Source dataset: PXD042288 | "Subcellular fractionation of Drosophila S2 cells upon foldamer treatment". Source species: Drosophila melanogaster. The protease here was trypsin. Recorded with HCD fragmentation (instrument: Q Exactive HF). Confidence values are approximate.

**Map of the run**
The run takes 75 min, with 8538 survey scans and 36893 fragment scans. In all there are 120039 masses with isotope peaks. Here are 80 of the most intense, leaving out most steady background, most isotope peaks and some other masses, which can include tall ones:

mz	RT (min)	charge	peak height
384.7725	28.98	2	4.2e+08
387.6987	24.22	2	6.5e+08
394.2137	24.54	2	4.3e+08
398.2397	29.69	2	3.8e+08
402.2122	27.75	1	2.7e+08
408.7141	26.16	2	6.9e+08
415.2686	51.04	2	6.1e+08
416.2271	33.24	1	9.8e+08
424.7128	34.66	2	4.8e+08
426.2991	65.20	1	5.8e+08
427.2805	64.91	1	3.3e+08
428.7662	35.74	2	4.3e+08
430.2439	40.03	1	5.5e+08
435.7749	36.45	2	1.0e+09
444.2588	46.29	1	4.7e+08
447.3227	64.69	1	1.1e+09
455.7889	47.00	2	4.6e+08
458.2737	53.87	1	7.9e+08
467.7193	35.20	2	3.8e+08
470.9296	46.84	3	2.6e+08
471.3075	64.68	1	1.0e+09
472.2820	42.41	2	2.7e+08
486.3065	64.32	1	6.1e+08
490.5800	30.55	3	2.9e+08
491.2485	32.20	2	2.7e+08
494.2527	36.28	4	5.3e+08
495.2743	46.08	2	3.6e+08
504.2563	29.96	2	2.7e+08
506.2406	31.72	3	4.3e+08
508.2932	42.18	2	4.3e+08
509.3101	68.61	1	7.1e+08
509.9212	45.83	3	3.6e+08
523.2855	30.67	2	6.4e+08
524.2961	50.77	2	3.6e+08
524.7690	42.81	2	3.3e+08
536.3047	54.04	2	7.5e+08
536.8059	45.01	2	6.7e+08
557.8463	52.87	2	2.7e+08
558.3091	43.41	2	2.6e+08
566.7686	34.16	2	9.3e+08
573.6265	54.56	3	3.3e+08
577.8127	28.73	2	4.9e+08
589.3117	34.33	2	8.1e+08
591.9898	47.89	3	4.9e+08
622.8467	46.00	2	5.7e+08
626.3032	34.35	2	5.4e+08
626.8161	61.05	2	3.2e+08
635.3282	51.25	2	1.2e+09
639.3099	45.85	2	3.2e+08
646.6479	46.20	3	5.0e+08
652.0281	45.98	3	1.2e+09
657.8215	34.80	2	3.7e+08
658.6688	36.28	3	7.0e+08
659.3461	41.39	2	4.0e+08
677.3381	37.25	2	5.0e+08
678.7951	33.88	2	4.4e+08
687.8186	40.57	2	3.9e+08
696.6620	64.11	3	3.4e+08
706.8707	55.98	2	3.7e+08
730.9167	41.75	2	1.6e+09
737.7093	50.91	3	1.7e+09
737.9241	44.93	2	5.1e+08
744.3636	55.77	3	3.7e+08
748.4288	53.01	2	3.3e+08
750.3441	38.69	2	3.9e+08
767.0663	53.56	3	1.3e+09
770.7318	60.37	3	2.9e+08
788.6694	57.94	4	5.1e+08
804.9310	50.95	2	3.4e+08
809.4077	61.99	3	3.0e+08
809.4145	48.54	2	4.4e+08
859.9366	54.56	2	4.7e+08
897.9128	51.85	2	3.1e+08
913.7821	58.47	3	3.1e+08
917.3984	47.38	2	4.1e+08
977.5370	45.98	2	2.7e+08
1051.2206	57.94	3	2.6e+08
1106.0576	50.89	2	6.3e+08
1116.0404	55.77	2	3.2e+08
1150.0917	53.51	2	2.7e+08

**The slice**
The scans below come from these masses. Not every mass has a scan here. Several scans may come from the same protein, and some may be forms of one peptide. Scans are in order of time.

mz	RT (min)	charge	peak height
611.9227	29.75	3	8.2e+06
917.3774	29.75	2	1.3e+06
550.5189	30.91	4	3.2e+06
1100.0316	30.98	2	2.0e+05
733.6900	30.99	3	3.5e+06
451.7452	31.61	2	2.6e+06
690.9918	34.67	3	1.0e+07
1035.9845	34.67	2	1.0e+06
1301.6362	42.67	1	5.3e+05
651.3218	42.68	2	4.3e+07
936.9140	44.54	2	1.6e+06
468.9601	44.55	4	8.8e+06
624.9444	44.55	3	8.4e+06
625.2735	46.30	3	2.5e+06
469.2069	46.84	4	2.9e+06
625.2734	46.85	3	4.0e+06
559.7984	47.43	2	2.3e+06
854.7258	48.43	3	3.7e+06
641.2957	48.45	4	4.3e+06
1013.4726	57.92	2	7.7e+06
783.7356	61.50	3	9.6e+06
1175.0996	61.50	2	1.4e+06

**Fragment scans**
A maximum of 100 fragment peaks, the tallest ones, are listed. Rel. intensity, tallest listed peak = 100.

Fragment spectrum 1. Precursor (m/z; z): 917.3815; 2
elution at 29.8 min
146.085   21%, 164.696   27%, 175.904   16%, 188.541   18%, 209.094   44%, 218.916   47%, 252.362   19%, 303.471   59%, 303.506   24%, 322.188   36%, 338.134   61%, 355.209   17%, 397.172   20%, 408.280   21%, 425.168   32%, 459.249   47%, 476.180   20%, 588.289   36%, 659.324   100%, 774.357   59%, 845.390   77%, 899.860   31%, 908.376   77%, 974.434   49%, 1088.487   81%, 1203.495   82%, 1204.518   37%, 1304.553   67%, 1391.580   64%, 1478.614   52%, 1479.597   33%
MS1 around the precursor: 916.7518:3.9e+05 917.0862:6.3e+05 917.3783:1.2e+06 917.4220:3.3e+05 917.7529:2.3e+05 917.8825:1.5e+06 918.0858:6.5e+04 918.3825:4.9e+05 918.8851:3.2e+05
ID: EPESSTDNEADAEHFR [high]
From: Nucleosome assembly protein NAP-1 (Nap1, Q24150)
Peak annotations: 659.324 -> y5, 1203.495 -> y10, 1088.487 -> y9, 908.376 -> precursor-H2O²⁺, 845.390 -> y7, 1304.553 -> y11, 1391.580 -> y12, 338.134 -> b3-H2O, 774.357 -> y6, 1478.614 -> y13, 974.434 -> y8, 459.249 -> y3, 209.094 -> b2-H2O, 588.289 -> y4, 322.188 -> y2, 425.168 -> b4-H2O

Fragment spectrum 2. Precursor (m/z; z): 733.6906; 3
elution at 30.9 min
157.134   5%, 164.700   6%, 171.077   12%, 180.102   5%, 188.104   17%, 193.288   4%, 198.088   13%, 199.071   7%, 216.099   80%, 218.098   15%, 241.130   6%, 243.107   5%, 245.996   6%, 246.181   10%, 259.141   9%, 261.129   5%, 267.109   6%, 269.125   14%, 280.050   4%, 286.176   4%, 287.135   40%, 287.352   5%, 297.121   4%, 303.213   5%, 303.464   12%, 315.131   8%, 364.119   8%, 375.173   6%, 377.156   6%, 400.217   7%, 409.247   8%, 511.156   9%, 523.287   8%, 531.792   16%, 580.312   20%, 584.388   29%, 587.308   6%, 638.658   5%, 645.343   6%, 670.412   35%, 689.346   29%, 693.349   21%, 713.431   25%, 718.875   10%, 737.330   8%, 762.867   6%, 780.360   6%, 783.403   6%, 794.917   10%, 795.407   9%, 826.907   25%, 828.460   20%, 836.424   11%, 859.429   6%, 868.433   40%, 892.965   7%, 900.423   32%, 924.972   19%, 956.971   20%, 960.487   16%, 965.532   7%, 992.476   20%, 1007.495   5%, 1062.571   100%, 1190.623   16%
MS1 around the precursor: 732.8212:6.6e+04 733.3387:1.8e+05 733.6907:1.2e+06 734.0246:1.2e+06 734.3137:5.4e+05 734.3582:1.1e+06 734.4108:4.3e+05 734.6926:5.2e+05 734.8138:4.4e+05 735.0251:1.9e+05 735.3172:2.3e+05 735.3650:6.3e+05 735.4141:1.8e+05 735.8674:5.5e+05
ID: NTAIM(ox)SEM(ox)VQPHDEPAIRK [high]
From: Nucleosome assembly protein NAP-1 (Nap1, Q24150)
Peak annotations: 1062.571 -> y9, 216.099 -> b2, 287.135 -> b3, 900.423 -> y15²⁺, 584.388 -> y5, 713.431 -> y6, 826.907 -> y14²⁺, 956.971 -> y16²⁺, 828.460 -> y7, 992.476 -> y17²⁺, 924.972 -> y16-CH4SO²⁺, 188.104 -> a2, 960.487 -> y17-CH4SO²⁺, 531.792 -> y9²⁺, 1190.623 -> y10, 269.125 -> b3-H2O, 198.088 -> b2-H2O, 718.875 -> y12²⁺, 259.141 -> a3, 511.156 -> M(ox)SEM(ox) internal, 364.119 -> M(ox)SE internal, 965.532 -> y8, 199.071 -> b2-NH3, 400.217 -> b4, 783.403 -> y13²⁺, 587.308 -> y10-NH3²⁺, 375.173 -> M(ox)VQ internal, 645.343 -> y11²⁺, 303.213 -> y2, 261.129 -> IM(ox) internal, 286.176 -> TAI internal

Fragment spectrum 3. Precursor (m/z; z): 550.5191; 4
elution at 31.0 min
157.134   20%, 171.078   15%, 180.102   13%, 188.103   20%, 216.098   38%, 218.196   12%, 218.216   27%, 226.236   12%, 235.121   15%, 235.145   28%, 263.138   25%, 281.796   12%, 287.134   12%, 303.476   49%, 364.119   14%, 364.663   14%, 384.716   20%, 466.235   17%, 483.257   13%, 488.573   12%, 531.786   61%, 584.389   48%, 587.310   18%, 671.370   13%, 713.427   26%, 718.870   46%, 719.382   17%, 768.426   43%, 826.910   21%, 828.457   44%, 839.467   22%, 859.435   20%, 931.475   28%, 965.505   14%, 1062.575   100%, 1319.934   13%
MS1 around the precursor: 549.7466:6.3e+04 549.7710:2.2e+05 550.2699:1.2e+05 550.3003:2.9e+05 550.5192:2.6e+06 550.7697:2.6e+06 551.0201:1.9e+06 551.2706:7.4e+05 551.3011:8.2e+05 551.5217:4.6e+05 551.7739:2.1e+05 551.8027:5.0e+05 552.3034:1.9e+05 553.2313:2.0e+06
Same neutral mass as scan 2, at another charge and at about the same time. Shared peaks include scan 2's b3, y5, y6, y7, y9, y9²⁺, y12²⁺ and y14²⁺.
ID: NTAIM(ox)SEM(ox)VQPHDEPAIRK [high]
From: Nucleosome assembly protein NAP-1 (Nap1, Q24150)
Peak annotations: 1062.575 -> y9, 531.786 -> y9²⁺, 584.389 -> y5, 718.870 -> y12²⁺, 828.457 -> y7, 216.098 -> b2, 713.427 -> y6, 826.910 -> y14²⁺, 188.103 -> a2, 587.310 -> y10-NH3²⁺, 235.121 -> PH internal, 965.505 -> y8, 364.119 -> M(ox)SE internal, 483.257 -> y8²⁺, 287.134 -> b3

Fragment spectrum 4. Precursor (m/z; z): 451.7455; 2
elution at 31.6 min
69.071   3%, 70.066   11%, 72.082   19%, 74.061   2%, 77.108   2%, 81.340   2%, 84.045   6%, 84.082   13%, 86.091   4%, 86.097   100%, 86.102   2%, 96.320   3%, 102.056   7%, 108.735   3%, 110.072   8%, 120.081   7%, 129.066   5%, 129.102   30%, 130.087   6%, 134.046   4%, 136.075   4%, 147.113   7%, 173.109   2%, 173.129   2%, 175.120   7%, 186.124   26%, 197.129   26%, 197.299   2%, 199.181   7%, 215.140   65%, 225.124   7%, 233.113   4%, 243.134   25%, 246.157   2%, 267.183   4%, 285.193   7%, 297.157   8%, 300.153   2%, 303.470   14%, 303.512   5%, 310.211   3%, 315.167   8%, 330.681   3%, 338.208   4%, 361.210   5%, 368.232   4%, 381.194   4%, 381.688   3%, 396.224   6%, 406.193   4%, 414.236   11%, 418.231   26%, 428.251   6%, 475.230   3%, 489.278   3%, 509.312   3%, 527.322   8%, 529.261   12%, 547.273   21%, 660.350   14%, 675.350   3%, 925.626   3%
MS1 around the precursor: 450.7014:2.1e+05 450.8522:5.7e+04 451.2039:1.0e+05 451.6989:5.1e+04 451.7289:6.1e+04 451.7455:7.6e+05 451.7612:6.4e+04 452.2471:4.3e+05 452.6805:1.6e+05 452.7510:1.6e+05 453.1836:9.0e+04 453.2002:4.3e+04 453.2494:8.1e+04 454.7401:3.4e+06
ID: EIIEGKVD [high]
From: Nucleosome assembly protein NAP-1 (Nap1, Q24150)
Peak annotations: 86.097 -> L/I immonium, 215.140 -> a2, 418.231 -> y4, 186.124 -> GK internal, 243.134 -> b2, 547.273 -> y5, 72.082 -> V immonium, 660.350 -> y6, 84.082 -> K-NH3 immonium, 529.261 -> y5-H2O, 414.236 -> EGKV internal, 315.167 -> EGK internal, 297.157 -> EGK-H2O internal, 102.056 -> a1, 225.124 -> b2-H2O, 285.193 -> GKV internal, 428.251 -> IEGK internal, 84.045 -> E-H2O immonium, 361.210 -> y3, 338.208 -> b3-H2O, 134.046 -> y1, 233.113 -> y2, 330.681 -> y6²⁺, 300.153 -> IEG internal

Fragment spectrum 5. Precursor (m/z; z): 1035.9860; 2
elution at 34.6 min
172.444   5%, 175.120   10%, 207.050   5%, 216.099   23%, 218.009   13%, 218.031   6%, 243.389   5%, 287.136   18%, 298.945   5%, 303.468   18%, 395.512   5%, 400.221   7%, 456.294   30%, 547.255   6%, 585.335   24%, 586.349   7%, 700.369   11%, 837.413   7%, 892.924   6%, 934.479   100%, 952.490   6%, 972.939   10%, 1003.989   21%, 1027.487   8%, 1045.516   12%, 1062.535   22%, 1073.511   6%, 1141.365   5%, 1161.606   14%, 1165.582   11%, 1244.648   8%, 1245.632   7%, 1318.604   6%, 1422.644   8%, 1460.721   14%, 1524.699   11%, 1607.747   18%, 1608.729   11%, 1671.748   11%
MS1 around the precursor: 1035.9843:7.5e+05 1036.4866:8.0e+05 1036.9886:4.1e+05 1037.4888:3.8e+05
Against scan 3, this peptide measures about 128.09 Da lighter. The peaks in common include scan 3's b2 and b3. Shifted by that mass: scan 3's y5 to 456.294 (y4 here), y6 to 585.335 (y5 here), y7 to 700.369 (y6 here), y8 to 837.413 (y7 here), y9 to 934.479 (y8 here).
ID: NTAIM(ox)SEM(ox)VQPHDEPAIR [high]
From: Nucleosome assembly protein NAP-1 (Nap1, Q24150)
Peak annotations: 934.479 -> y8, 456.294 -> y4, 585.335 -> y5, 216.099 -> b2, 1062.535 -> y9, 1003.989 -> precursor-CH4SO²⁺, 1607.747 -> y14-CH4SO, 287.136 -> b3, 1161.606 -> y10, 1460.721 -> y13-CH4SO, 1045.516 -> y9-NH3, 1524.699 -> y13, 1671.748 -> y14, 700.369 -> y6, 175.120 -> y1, 1422.644 -> b13-CH4SO, 1244.648 -> y11-CH4SO, 400.221 -> b4, 837.413 -> y7, 892.924 -> y15²⁺, 547.255 -> b5

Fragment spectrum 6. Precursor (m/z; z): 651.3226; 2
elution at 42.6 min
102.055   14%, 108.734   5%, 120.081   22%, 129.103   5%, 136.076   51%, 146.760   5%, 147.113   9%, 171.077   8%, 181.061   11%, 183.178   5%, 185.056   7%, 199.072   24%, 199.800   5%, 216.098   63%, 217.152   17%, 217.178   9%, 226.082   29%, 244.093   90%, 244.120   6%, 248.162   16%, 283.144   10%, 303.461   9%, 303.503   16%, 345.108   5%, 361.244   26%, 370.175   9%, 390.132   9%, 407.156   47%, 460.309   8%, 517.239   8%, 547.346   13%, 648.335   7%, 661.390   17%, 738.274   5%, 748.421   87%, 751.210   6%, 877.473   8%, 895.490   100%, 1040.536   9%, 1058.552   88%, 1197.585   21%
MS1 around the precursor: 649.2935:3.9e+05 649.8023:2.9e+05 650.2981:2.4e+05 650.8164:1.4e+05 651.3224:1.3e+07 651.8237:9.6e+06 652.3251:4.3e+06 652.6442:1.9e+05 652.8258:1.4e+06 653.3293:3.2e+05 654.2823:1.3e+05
ID: NEYFSNSVLTK [high]
From: Nucleosome assembly protein NAP-1 (Nap1, Q24150)
Peak annotations: 895.490 -> y8, 244.093 -> b2, 1058.552 -> y9, 748.421 -> y7, 216.098 -> a2, 136.076 -> Y immonium, 407.156 -> b3, 226.082 -> b2-H2O, 361.244 -> y3, 120.081 -> F immonium, 661.390 -> y6, 248.162 -> y2, 102.055 -> E immonium, 547.346 -> y5, 147.113 -> y1, 390.132 -> b3-NH3, 1040.536 -> y9-H2O, 460.309 -> y4, 877.473 -> y8-H2O, 738.274 -> b6-NH3, 129.103 -> y1-H2O

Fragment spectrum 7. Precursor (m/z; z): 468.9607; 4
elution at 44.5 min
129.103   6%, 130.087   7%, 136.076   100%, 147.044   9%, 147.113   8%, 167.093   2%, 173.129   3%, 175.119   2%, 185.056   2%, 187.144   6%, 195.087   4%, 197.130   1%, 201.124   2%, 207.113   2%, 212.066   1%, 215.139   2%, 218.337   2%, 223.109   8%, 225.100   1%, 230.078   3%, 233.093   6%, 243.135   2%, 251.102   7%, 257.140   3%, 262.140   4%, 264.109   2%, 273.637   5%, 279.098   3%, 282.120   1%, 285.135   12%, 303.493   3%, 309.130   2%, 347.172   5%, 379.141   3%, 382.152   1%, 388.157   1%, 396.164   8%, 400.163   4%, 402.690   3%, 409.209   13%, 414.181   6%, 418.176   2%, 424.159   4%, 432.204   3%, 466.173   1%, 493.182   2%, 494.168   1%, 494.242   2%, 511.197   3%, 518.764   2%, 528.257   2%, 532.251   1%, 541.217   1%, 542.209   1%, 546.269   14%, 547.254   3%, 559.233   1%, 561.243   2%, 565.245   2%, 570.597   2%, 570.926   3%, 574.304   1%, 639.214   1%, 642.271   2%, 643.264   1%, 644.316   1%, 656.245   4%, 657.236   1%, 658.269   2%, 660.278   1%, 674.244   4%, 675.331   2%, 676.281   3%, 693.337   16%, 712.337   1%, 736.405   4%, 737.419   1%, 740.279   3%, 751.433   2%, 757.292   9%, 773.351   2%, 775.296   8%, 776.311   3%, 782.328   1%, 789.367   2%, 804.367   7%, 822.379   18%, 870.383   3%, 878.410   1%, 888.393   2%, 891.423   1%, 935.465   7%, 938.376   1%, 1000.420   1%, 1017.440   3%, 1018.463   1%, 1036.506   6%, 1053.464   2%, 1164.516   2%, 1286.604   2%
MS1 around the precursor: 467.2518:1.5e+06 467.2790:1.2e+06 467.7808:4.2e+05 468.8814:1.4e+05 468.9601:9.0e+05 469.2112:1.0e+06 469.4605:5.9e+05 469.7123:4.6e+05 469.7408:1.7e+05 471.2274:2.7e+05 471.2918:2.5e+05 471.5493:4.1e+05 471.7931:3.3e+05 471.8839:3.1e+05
ID: YDNGHSYTLEFHFDK [high]
From: Nucleosome assembly protein NAP-1 (Nap1, Q24150)
Peak annotations: 136.076 -> Y immonium, 822.379 -> y6, 693.337 -> y5, 546.269 -> y4, 409.209 -> y3, 285.135 -> FH internal, 147.113 -> y1, 396.164 -> NGHS internal, 251.102 -> a2, 935.465 -> y7, 804.367 -> y6-H2O, 130.087 -> y1-NH3, 129.103 -> y1-H2O, 1036.506 -> y8, 187.144 -> TL-CO internal, 414.181 -> EFH internal, 273.637 -> y4²⁺, 347.172 -> y5²⁺, 424.159 -> DNGH internal, 262.140 -> y2, 195.087 -> GH internal, 400.163 -> HFD internal, 656.245 -> b6-H2O, 257.140 -> FH-CO internal, 432.204 -> FHF internal, 279.098 -> b2, 230.078 -> DN internal, 570.926 -> y14³⁺ M+1, 402.690 -> y6-H2O²⁺, 528.257 -> y4-H2O, 215.139 -> TL internal, 167.093 -> GH-CO internal, 518.764 -> y8²⁺, 1286.604 -> y10, 570.597 -> y14³⁺, 243.135 -> LE internal, 561.243 -> EFHF internal, 264.109 -> GHS-H2O internal, 309.130 -> NGH internal, 675.331 -> y5-H2O, 532.251 -> y13³⁺, 197.130 -> TL-H2O internal, 282.120 -> GHS internal, 938.376 -> b8, 225.100 -> HS internal, 712.337 -> y11²⁺

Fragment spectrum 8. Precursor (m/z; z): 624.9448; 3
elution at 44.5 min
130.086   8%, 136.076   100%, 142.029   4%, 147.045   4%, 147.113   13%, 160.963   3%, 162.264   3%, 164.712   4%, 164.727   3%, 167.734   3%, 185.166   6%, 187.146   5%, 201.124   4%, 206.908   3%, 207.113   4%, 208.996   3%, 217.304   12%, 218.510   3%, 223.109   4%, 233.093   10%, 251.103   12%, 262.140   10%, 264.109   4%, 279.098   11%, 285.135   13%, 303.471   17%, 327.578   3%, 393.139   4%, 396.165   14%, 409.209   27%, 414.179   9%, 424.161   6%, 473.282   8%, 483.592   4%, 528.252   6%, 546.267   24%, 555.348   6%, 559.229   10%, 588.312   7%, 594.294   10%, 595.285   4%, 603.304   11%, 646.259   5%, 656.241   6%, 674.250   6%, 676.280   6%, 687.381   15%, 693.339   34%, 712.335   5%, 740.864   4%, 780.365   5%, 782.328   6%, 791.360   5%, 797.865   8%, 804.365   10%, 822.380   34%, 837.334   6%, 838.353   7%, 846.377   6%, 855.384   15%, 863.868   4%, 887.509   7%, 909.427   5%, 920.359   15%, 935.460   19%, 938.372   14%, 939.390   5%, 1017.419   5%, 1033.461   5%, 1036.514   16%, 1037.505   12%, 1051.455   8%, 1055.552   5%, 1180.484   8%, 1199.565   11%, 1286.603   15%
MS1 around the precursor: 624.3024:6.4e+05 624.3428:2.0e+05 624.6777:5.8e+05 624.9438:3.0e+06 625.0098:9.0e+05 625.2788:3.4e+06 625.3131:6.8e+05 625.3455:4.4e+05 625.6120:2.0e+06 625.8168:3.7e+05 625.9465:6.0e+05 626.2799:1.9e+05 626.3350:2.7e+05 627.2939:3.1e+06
Same neutral mass as scan 7, at another charge and at about the same time. Shared peaks include that scan's y3, y4, y5, y6, y7, y8, y10 and y11²⁺.
ID: YDNGHSYTLEFHFDK [high]
From: Nucleosome assembly protein NAP-1 (Nap1, Q24150)
Peak annotations: 136.076 -> Y immonium, 693.339 -> y5, 822.380 -> y6, 409.209 -> y3, 546.267 -> y4, 935.460 -> y7, 1036.514 -> y8, 1286.603 -> y10, 920.359 -> b8-H2O, 855.384 -> y14²⁺, 938.372 -> b8, 396.165 -> NGHS internal, 285.135 -> FH internal, 147.113 -> y1, 251.103 -> a2, 279.098 -> b2, 1199.565 -> y9, 262.140 -> y2, 804.365 -> y6-H2O, 414.179 -> EFH internal, 1180.484 -> b10, 797.865 -> y13²⁺, 130.086 -> y1-NH3, 1051.455 -> b9, 424.161 -> DNGH internal, 674.250 -> b6, 656.241 -> b6-H2O, 528.252 -> y4-H2O, 846.377 -> y14-H2O²⁺, 646.259 -> a6, 712.335 -> y11²⁺, 863.868 -> b14²⁺, 393.139 -> b3

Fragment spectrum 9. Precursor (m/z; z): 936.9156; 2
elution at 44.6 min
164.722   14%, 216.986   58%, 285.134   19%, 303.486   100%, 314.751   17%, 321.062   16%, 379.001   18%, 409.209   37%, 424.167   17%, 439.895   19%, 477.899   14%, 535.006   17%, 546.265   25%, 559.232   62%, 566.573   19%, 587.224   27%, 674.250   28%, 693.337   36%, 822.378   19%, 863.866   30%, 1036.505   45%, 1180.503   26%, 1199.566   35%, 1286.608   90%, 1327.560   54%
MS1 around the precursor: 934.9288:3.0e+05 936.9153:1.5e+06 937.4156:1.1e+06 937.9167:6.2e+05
Same neutral mass as scan 7, at another charge and at about the same time. Shared peaks include that scan's y3, y4, y5, y6, y8 and y10.
ID: YDNGHSYTLEFHFDK [high]
From: Nucleosome assembly protein NAP-1 (Nap1, Q24150)
Peak annotations: 1286.608 -> y10, 1327.560 -> b11, 1036.505 -> y8, 409.209 -> y3, 693.337 -> y5, 1199.566 -> y9, 863.866 -> b14²⁺, 674.250 -> b6, 587.224 -> b5, 1180.503 -> b10, 546.265 -> y4, 822.378 -> y6, 285.134 -> FH internal

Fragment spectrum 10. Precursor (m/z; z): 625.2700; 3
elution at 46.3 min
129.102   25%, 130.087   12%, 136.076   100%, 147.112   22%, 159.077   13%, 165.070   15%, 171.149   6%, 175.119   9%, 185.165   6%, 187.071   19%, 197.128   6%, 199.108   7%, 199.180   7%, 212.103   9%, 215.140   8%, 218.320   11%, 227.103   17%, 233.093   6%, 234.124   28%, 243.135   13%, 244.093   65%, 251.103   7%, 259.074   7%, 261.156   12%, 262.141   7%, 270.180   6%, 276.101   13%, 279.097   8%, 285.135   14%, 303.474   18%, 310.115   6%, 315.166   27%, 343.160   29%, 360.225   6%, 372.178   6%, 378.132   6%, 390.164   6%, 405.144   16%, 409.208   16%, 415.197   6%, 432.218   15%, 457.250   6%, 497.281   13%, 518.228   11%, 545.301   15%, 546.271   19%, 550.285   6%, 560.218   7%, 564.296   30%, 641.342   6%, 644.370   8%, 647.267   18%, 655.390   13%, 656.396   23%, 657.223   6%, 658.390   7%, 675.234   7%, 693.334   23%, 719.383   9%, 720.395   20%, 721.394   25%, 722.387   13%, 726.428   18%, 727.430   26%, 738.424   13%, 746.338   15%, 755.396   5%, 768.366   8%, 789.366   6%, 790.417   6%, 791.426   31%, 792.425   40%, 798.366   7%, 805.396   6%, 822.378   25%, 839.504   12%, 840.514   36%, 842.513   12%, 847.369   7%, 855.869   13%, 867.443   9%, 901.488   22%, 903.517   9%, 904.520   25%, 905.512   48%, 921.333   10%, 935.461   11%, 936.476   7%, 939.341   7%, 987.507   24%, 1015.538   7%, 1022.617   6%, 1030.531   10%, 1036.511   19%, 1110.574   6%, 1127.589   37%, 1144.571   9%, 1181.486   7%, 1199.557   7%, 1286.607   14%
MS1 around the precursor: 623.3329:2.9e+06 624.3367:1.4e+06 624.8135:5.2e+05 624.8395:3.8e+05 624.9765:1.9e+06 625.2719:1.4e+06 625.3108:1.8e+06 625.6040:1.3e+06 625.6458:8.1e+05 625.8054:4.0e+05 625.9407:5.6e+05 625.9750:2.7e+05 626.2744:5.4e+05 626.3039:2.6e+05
Against scan 9, this peptide measures about 0.97 Da heavier. Shared peaks include scan 9's y3, y4, y5, y6, y8, y9 and y10. Moved by the same mass: scan 9's b6 to 675.234, b10 to 1181.486.
ID: YDN(deam)GHSYTLEFHFDK [fairly high]
From: Nucleosome assembly protein NAP-1 (Nap1, Q24150)
Peak annotations: 136.076 -> Y immonium, 129.102 -> y1-H2O, 822.378 -> y6, 693.334 -> y5, 147.112 -> y1, 1036.511 -> y8, 546.271 -> y4, 409.208 -> y3, 1286.607 -> y10, 855.869 -> y14²⁺, 130.087 -> y1-NH3, 935.461 -> y7, 921.333 -> b8-H2O, 279.097 -> b2, 251.103 -> a2, 1181.486 -> b10, 939.341 -> b8, 847.369 -> y14-NH3²⁺, 262.141 -> y2, 1199.557 -> y9, 675.234 -> b6, 798.366 -> y13²⁺, 657.223 -> b6-H2O, 310.115 -> N(deam)GH internal, 789.366 -> y13-H2O²⁺

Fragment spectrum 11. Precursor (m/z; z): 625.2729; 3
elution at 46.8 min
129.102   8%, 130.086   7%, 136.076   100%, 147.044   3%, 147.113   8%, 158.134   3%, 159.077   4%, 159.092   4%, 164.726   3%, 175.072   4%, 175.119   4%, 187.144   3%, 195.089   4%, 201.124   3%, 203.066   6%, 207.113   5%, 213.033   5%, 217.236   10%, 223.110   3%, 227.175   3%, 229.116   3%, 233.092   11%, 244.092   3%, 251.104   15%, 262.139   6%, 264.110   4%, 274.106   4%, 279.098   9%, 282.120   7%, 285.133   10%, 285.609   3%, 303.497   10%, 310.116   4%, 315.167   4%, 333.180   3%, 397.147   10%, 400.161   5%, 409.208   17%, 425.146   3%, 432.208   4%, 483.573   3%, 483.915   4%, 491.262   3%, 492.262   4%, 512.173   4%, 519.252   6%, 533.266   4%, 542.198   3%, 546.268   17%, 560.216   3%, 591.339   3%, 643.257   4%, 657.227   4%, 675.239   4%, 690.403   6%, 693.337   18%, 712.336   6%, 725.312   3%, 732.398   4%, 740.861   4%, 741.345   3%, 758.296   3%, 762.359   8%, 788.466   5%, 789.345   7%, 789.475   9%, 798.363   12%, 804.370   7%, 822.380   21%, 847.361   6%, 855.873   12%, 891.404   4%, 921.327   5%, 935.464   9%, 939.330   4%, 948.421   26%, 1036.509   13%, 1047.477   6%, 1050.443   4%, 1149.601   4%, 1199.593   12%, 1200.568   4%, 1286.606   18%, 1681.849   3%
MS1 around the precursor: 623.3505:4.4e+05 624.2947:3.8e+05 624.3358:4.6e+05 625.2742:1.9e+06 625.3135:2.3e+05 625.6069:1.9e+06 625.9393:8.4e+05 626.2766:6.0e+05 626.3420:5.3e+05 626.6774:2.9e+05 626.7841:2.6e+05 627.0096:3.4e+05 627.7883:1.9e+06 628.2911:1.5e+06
Same precursor as scan 10. Recurring here: that scan's y4, y5, y6, y7, y8, y10, y13²⁺ and y14²⁺.
ID: YDN(deam)GHSYTLEFHFDK [fairly high]
From: Nucleosome assembly protein NAP-1 (Nap1, Q24150)
Peak annotations: 136.076 -> Y immonium, 822.380 -> y6, 1286.606 -> y10, 693.337 -> y5, 546.268 -> y4, 409.208 -> y3, 251.104 -> a2, 1036.509 -> y8, 798.363 -> y13²⁺, 855.873 -> y14²⁺, 397.147 -> N(deam)GHS internal, 285.133 -> FH internal, 935.464 -> y7, 279.098 -> b2, 147.113 -> y1, 129.102 -> y1-H2O, 282.120 -> GHS internal, 804.370 -> y6-H2O, 130.086 -> y1-NH3, 847.361 -> y14-NH3²⁺, 712.336 -> y11²⁺, 262.139 -> y2, 400.161 -> HFD internal, 310.116 -> N(deam)GH internal, 675.239 -> b6, 657.227 -> b6-H2O, 195.089 -> GH internal, 264.110 -> GHS-H2O internal

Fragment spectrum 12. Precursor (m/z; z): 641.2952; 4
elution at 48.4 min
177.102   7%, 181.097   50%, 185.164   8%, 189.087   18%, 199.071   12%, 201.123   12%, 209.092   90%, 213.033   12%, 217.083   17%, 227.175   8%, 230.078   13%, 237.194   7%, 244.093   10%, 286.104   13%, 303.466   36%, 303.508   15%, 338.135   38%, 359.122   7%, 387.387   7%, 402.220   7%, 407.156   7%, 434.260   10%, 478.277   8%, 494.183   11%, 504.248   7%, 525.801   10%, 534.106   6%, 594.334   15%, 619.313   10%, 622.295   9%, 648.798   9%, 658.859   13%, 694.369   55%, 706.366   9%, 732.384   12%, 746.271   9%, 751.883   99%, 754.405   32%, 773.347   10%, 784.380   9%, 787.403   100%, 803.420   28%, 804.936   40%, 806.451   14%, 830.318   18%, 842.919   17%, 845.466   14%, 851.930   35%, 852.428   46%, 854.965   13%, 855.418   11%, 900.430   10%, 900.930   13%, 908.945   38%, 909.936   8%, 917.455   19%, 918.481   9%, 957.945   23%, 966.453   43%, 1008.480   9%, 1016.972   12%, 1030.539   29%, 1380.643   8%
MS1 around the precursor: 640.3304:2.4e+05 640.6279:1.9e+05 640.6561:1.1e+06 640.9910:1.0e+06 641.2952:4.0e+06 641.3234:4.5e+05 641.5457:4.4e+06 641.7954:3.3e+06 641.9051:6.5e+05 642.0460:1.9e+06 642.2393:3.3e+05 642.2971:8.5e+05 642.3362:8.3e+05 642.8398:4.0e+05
ID: EPESSTDNEADAEHFREALSSLK [high]
From: Nucleosome assembly protein NAP-1 (Nap1, Q24150)
Peak annotations: 787.403 -> y14²⁺, 751.883 -> y13²⁺, 209.092 -> b2-H2O, 694.369 -> y12²⁺, 852.428 -> y15²⁺ M+1, 966.453 -> y17²⁺, 908.945 -> y16²⁺, 338.135 -> b3-H2O, 851.930 -> y15²⁺, 957.945 -> y17-NH3²⁺, 830.318 -> b15²⁺, 189.087 -> ST internal, 842.919 -> y15-H2O²⁺, 217.083 -> ES internal, 594.334 -> y10²⁺, 658.859 -> y11²⁺, 230.078 -> DN internal, 900.930 -> y16-NH3²⁺ M+1, 1016.972 -> y18²⁺, 199.071 -> ES-H2O internal, 201.123 -> LS internal, 900.430 -> y16-NH3²⁺, 525.801 -> y9²⁺, 434.260 -> y4, 244.093 -> NE internal, 1008.480 -> y18-NH3²⁺, 746.271 -> b7, 359.122 -> DNE internal

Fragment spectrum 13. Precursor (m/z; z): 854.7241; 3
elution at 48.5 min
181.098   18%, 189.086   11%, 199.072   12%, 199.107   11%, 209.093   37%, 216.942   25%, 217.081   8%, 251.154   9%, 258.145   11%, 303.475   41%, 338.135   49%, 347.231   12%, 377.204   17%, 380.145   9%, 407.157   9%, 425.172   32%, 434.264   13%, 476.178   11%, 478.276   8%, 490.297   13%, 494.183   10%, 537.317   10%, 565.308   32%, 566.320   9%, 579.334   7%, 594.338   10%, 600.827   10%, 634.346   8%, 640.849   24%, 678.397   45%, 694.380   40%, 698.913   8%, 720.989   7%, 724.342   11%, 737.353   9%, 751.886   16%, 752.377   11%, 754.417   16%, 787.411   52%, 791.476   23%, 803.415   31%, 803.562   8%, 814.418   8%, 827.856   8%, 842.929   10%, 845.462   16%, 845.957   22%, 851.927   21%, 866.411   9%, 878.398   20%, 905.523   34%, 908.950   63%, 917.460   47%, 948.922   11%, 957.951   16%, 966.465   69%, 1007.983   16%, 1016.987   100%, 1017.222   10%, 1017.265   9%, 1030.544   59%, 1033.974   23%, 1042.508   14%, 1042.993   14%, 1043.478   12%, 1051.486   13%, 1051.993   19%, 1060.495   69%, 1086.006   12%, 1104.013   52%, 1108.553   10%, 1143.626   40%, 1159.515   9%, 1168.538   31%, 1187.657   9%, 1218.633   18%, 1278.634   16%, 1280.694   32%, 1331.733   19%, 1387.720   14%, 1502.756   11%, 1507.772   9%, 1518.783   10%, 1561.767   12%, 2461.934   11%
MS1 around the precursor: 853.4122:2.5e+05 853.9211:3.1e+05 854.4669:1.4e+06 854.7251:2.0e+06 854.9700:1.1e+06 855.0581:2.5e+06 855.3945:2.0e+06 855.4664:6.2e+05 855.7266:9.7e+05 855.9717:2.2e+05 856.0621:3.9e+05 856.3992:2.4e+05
Same neutral mass as scan 12, in a different charge state and at about the same time. Recurring here: scan 12's y10²⁺, y12²⁺, y13²⁺, y14²⁺, y15²⁺, y16²⁺, y17²⁺ and y18²⁺.
ID: EPESSTDNEADAEHFREALSSLK [high]
From: Nucleosome assembly protein NAP-1 (Nap1, Q24150)
Peak annotations: 1016.987 -> y18²⁺, 1060.495 -> y19²⁺, 966.465 -> y17²⁺, 908.950 -> y16²⁺, 787.411 -> y14²⁺, 1104.013 -> y20²⁺, 338.135 -> b3-H2O, 694.380 -> y12²⁺, 209.093 -> b2-H2O, 425.172 -> b4-H2O, 1168.538 -> y21²⁺, 851.927 -> y15²⁺, 1051.993 -> y19-NH3²⁺, 751.886 -> y13²⁺, 957.951 -> y17-NH3²⁺, 1007.983 -> y18-H2O²⁺, 1387.720 -> y12, 1051.486 -> y19-H2O²⁺, 434.264 -> y4, 199.072 -> ES-H2O internal, 347.231 -> y3, 199.107 -> a2, 189.086 -> ST internal, 1502.756 -> y13, 842.929 -> y15-H2O²⁺, 594.338 -> y10²⁺, 1159.515 -> y21-H2O²⁺, 1187.657 -> y10, 217.081 -> ES internal
Looks chimeric with: VTGGLHLINPSELTEK, charge 2, m/z 854.47; its peaks: 258.145 -> b3, 377.204 -> y3, 565.308 -> b6, 678.397 -> b7, 791.476 -> b8, 803.415 -> y7, 905.523 -> b9, 917.460 -> y8, 1030.544 -> y9, 1143.626 -> y10, 1280.694 -> y11, 1331.733 -> b13

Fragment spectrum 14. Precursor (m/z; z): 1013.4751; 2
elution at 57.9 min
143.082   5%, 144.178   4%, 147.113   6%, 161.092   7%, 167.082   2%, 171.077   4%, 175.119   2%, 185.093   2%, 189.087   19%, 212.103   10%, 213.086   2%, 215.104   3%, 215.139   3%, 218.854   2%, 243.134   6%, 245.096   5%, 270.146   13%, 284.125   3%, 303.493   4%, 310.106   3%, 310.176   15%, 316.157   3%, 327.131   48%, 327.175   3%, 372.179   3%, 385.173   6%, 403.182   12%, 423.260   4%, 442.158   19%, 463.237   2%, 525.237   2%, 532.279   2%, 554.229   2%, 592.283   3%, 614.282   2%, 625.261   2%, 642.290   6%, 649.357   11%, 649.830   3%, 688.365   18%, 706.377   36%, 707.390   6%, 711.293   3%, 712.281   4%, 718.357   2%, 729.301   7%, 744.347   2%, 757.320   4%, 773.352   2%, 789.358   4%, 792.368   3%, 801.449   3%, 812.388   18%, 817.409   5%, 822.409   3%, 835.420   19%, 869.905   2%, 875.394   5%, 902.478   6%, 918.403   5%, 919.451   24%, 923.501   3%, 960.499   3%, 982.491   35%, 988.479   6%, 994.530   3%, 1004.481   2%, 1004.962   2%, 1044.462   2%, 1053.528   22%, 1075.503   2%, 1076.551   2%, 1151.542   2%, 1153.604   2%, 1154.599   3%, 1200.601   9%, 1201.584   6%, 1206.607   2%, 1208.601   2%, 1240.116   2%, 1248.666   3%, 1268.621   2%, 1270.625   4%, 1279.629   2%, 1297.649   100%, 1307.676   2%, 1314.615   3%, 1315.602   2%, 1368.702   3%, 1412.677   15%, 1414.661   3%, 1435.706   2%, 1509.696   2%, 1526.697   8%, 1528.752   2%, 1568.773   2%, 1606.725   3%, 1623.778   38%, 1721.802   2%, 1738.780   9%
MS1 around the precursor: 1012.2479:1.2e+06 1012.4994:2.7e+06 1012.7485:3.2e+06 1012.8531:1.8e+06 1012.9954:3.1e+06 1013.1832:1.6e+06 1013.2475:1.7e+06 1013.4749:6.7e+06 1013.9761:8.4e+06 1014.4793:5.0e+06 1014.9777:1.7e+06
ID: STVDPNDPFAFEGPEIYK [high]
From: Nucleosome assembly protein NAP-1 (Nap1, Q24150)
Peak annotations: 1297.649 -> y11, 327.131 -> DPN internal, 1623.778 -> y14, 706.377 -> y6, 982.491 -> y8, 1053.528 -> y9, 442.158 -> DPND internal, 189.087 -> b2, 835.420 -> y7, 812.388 -> y14²⁺, 688.365 -> y6-H2O, 1412.677 -> y12, 310.176 -> y2, 270.146 -> b3-H2O, 403.182 -> b4, 649.357 -> y5, 212.103 -> PN internal, 1200.601 -> y10, 1738.780 -> y15, 729.301 -> b7, 161.092 -> a2, 147.113 -> y1, 243.134 -> EI internal, 642.290 -> PNDPFA internal, 385.173 -> b4-H2O, 817.409 -> y7-H2O, 423.260 -> y3, 171.077 -> b2-H2O, 712.281 -> b7-NH3, 215.139 -> EI-CO internal, 284.125 -> EGP internal, 215.104 -> VD internal, 711.293 -> b7-H2O, 592.283 -> y10-NH3²⁺, 213.086 -> DP internal, 1279.629 -> y11-H2O, 1044.462 -> b10, 1004.962 -> precursor-NH3²⁺, 185.093 -> DP-CO internal, 614.282 -> b6, 463.237 -> PFAF internal, 869.905 -> y15²⁺, 1004.481 -> precursor-H2O²⁺, 1509.696 -> y13-NH3

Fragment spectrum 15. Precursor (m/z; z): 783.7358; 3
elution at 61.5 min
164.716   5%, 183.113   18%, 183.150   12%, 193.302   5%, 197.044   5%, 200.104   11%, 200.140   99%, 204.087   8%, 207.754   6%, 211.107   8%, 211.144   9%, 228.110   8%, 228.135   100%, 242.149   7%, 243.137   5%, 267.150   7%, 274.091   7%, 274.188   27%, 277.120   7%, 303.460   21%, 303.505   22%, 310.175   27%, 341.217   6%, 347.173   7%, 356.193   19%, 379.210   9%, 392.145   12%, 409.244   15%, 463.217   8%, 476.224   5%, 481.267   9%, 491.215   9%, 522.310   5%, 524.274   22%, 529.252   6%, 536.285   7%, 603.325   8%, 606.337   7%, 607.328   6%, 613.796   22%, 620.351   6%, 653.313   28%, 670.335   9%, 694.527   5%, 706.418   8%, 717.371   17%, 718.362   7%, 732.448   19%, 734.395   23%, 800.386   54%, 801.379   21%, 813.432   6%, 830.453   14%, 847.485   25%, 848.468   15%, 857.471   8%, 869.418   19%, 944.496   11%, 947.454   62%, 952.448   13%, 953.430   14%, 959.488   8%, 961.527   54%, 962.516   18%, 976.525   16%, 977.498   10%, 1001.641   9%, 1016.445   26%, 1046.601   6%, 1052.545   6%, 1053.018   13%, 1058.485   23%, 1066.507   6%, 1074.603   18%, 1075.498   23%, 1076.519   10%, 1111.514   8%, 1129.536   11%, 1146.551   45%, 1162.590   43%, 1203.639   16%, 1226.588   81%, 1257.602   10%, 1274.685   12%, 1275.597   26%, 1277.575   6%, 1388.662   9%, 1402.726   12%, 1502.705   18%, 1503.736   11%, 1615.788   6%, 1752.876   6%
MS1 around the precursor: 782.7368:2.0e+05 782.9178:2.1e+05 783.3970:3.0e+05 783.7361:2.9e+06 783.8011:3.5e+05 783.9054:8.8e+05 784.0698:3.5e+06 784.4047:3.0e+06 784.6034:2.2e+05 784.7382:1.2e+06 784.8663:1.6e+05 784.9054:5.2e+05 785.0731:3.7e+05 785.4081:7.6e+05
ID: NLQLQHLNIEAQFFEDVYK [high]
From: Nucleosome assembly protein NAP-1 (Nap1, Q24150)
Peak annotations: 228.135 -> b2, 200.140 -> a2, 947.454 -> y7, 961.527 -> b8, 800.386 -> y6, 1146.551 -> y9, 653.313 -> y5, 310.175 -> y2, 1275.597 -> y10, 847.485 -> b7, 1075.498 -> y8, 1058.485 -> y8-NH3, 734.395 -> b6, 524.274 -> y4, 356.193 -> b3, 1074.603 -> b9, 1502.705 -> y12, 717.371 -> b6-NH3, 1203.639 -> b10, 409.244 -> y3, 830.453 -> b7-NH3, 1053.018 -> y17-NH3²⁺, 1402.726 -> b12, 1274.685 -> b11, 392.145 -> FED internal, 944.496 -> b8-NH3, 200.104 -> AQ internal, 1129.536 -> y9-NH3, 1257.602 -> y10-H2O, 379.210 -> LQH internal, 1388.662 -> y11, 481.267 -> b8²⁺, 491.215 -> FEDV internal, 211.107 -> b2-NH3, 277.120 -> FE internal, 242.149 -> LQ internal, 347.173 -> AQF internal, 1052.545 -> y17-H2O²⁺, 529.252 -> y8-H2O²⁺, 1752.876 -> y14, 1615.788 -> y13, 341.217 -> LNI internal

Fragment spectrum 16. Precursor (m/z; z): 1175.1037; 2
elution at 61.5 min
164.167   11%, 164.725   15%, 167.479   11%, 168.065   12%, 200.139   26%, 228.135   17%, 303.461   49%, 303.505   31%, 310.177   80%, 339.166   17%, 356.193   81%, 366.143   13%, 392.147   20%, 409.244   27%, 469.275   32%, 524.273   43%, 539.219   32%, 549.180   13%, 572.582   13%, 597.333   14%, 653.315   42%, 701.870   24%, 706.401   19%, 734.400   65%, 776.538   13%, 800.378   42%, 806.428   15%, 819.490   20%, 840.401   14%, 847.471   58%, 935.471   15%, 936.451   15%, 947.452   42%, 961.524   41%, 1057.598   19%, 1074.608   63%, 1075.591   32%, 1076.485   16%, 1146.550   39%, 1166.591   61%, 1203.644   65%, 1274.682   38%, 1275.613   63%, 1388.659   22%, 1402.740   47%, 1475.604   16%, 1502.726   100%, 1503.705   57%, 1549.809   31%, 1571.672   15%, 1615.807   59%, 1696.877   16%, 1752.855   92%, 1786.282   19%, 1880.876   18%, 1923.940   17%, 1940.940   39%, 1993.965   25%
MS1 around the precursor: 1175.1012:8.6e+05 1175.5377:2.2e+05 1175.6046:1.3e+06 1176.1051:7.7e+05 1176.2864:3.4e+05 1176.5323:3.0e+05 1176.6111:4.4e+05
The same neutral mass as scan 15, at another charge and at about the same time. The peaks in common include that scan's y6, y7, y9, y10, y11, y12, y13 and y14.
ID: NLQLQHLNIEAQFFEDVYK [high]
From: Nucleosome assembly protein NAP-1 (Nap1, Q24150)
Peak annotations: 1502.726 -> y12, 1752.855 -> y14, 356.193 -> b3, 310.177 -> y2, 734.400 -> b6, 1203.644 -> b10, 1074.608 -> b9, 1275.613 -> y10, 1166.591 -> precursor-NH3²⁺, 1615.807 -> y13, 847.471 -> b7, 1402.740 -> b12, 524.273 -> y4, 653.315 -> y5, 947.452 -> y7, 800.378 -> y6, 961.524 -> b8, 1146.550 -> y9, 1940.940 -> b16, 1274.682 -> b11, 469.275 -> b4, 1549.809 -> b13, 409.244 -> y3, 200.139 -> a2, 1993.965 -> y16, 701.870 -> b12²⁺, 1388.659 -> y11, 392.147 -> FED internal, 706.401 -> a6, 1057.598 -> b9-NH3, 339.166 -> b3-NH3, 228.135 -> b2, 1923.940 -> b16-NH3, 1696.877 -> b14, 597.333 -> b5

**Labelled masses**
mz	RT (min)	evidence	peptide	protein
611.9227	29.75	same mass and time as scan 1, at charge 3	EPESSTDNEADAEHFR	Nap1
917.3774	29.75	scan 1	EPESSTDNEADAEHFR	Nap1
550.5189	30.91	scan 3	NTAIM(ox)SEM(ox)VQPHDEPAIRK	Nap1
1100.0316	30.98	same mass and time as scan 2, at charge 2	NTAIM(ox)SEM(ox)VQPHDEPAIRK	Nap1
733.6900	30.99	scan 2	NTAIM(ox)SEM(ox)VQPHDEPAIRK	Nap1
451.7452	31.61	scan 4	EIIEGKVD	Nap1
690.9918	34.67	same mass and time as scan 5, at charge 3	NTAIM(ox)SEM(ox)VQPHDEPAIR	Nap1
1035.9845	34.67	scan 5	NTAIM(ox)SEM(ox)VQPHDEPAIR	Nap1
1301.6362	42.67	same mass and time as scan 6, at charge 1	NEYFSNSVLTK	Nap1
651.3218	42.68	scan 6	NEYFSNSVLTK	Nap1
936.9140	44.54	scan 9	YDNGHSYTLEFHFDK	Nap1
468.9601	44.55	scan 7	YDNGHSYTLEFHFDK	Nap1
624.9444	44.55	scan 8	YDNGHSYTLEFHFDK	Nap1
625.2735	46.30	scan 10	YDN(deam)GHSYTLEFHFDK	Nap1
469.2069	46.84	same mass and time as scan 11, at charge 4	YDN(deam)GHSYTLEFHFDK	Nap1
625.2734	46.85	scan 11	YDN(deam)GHSYTLEFHFDK	Nap1
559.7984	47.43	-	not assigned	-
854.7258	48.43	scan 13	EPESSTDNEADAEHFREALSSLK	Nap1
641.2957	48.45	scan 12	EPESSTDNEADAEHFREALSSLK	Nap1
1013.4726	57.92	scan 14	STVDPNDPFAFEGPEIYK	Nap1
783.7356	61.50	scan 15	NLQLQHLNIEAQFFEDVYK	Nap1
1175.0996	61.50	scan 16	NLQLQHLNIEAQFFEDVYK	Nap1

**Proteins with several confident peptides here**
- Scans 1, 2, 3, 4, 5, 6, 7, 8, 9, 10, 11, 12, 13, 14, 15 and 16: 9 peptides of Nucleosome assembly protein NAP-1 (Nap1, Q24150). These scans cover residues 62-80, 98-105, 115-137, 156-174, 182-207 and 213-230 of its 370 residues.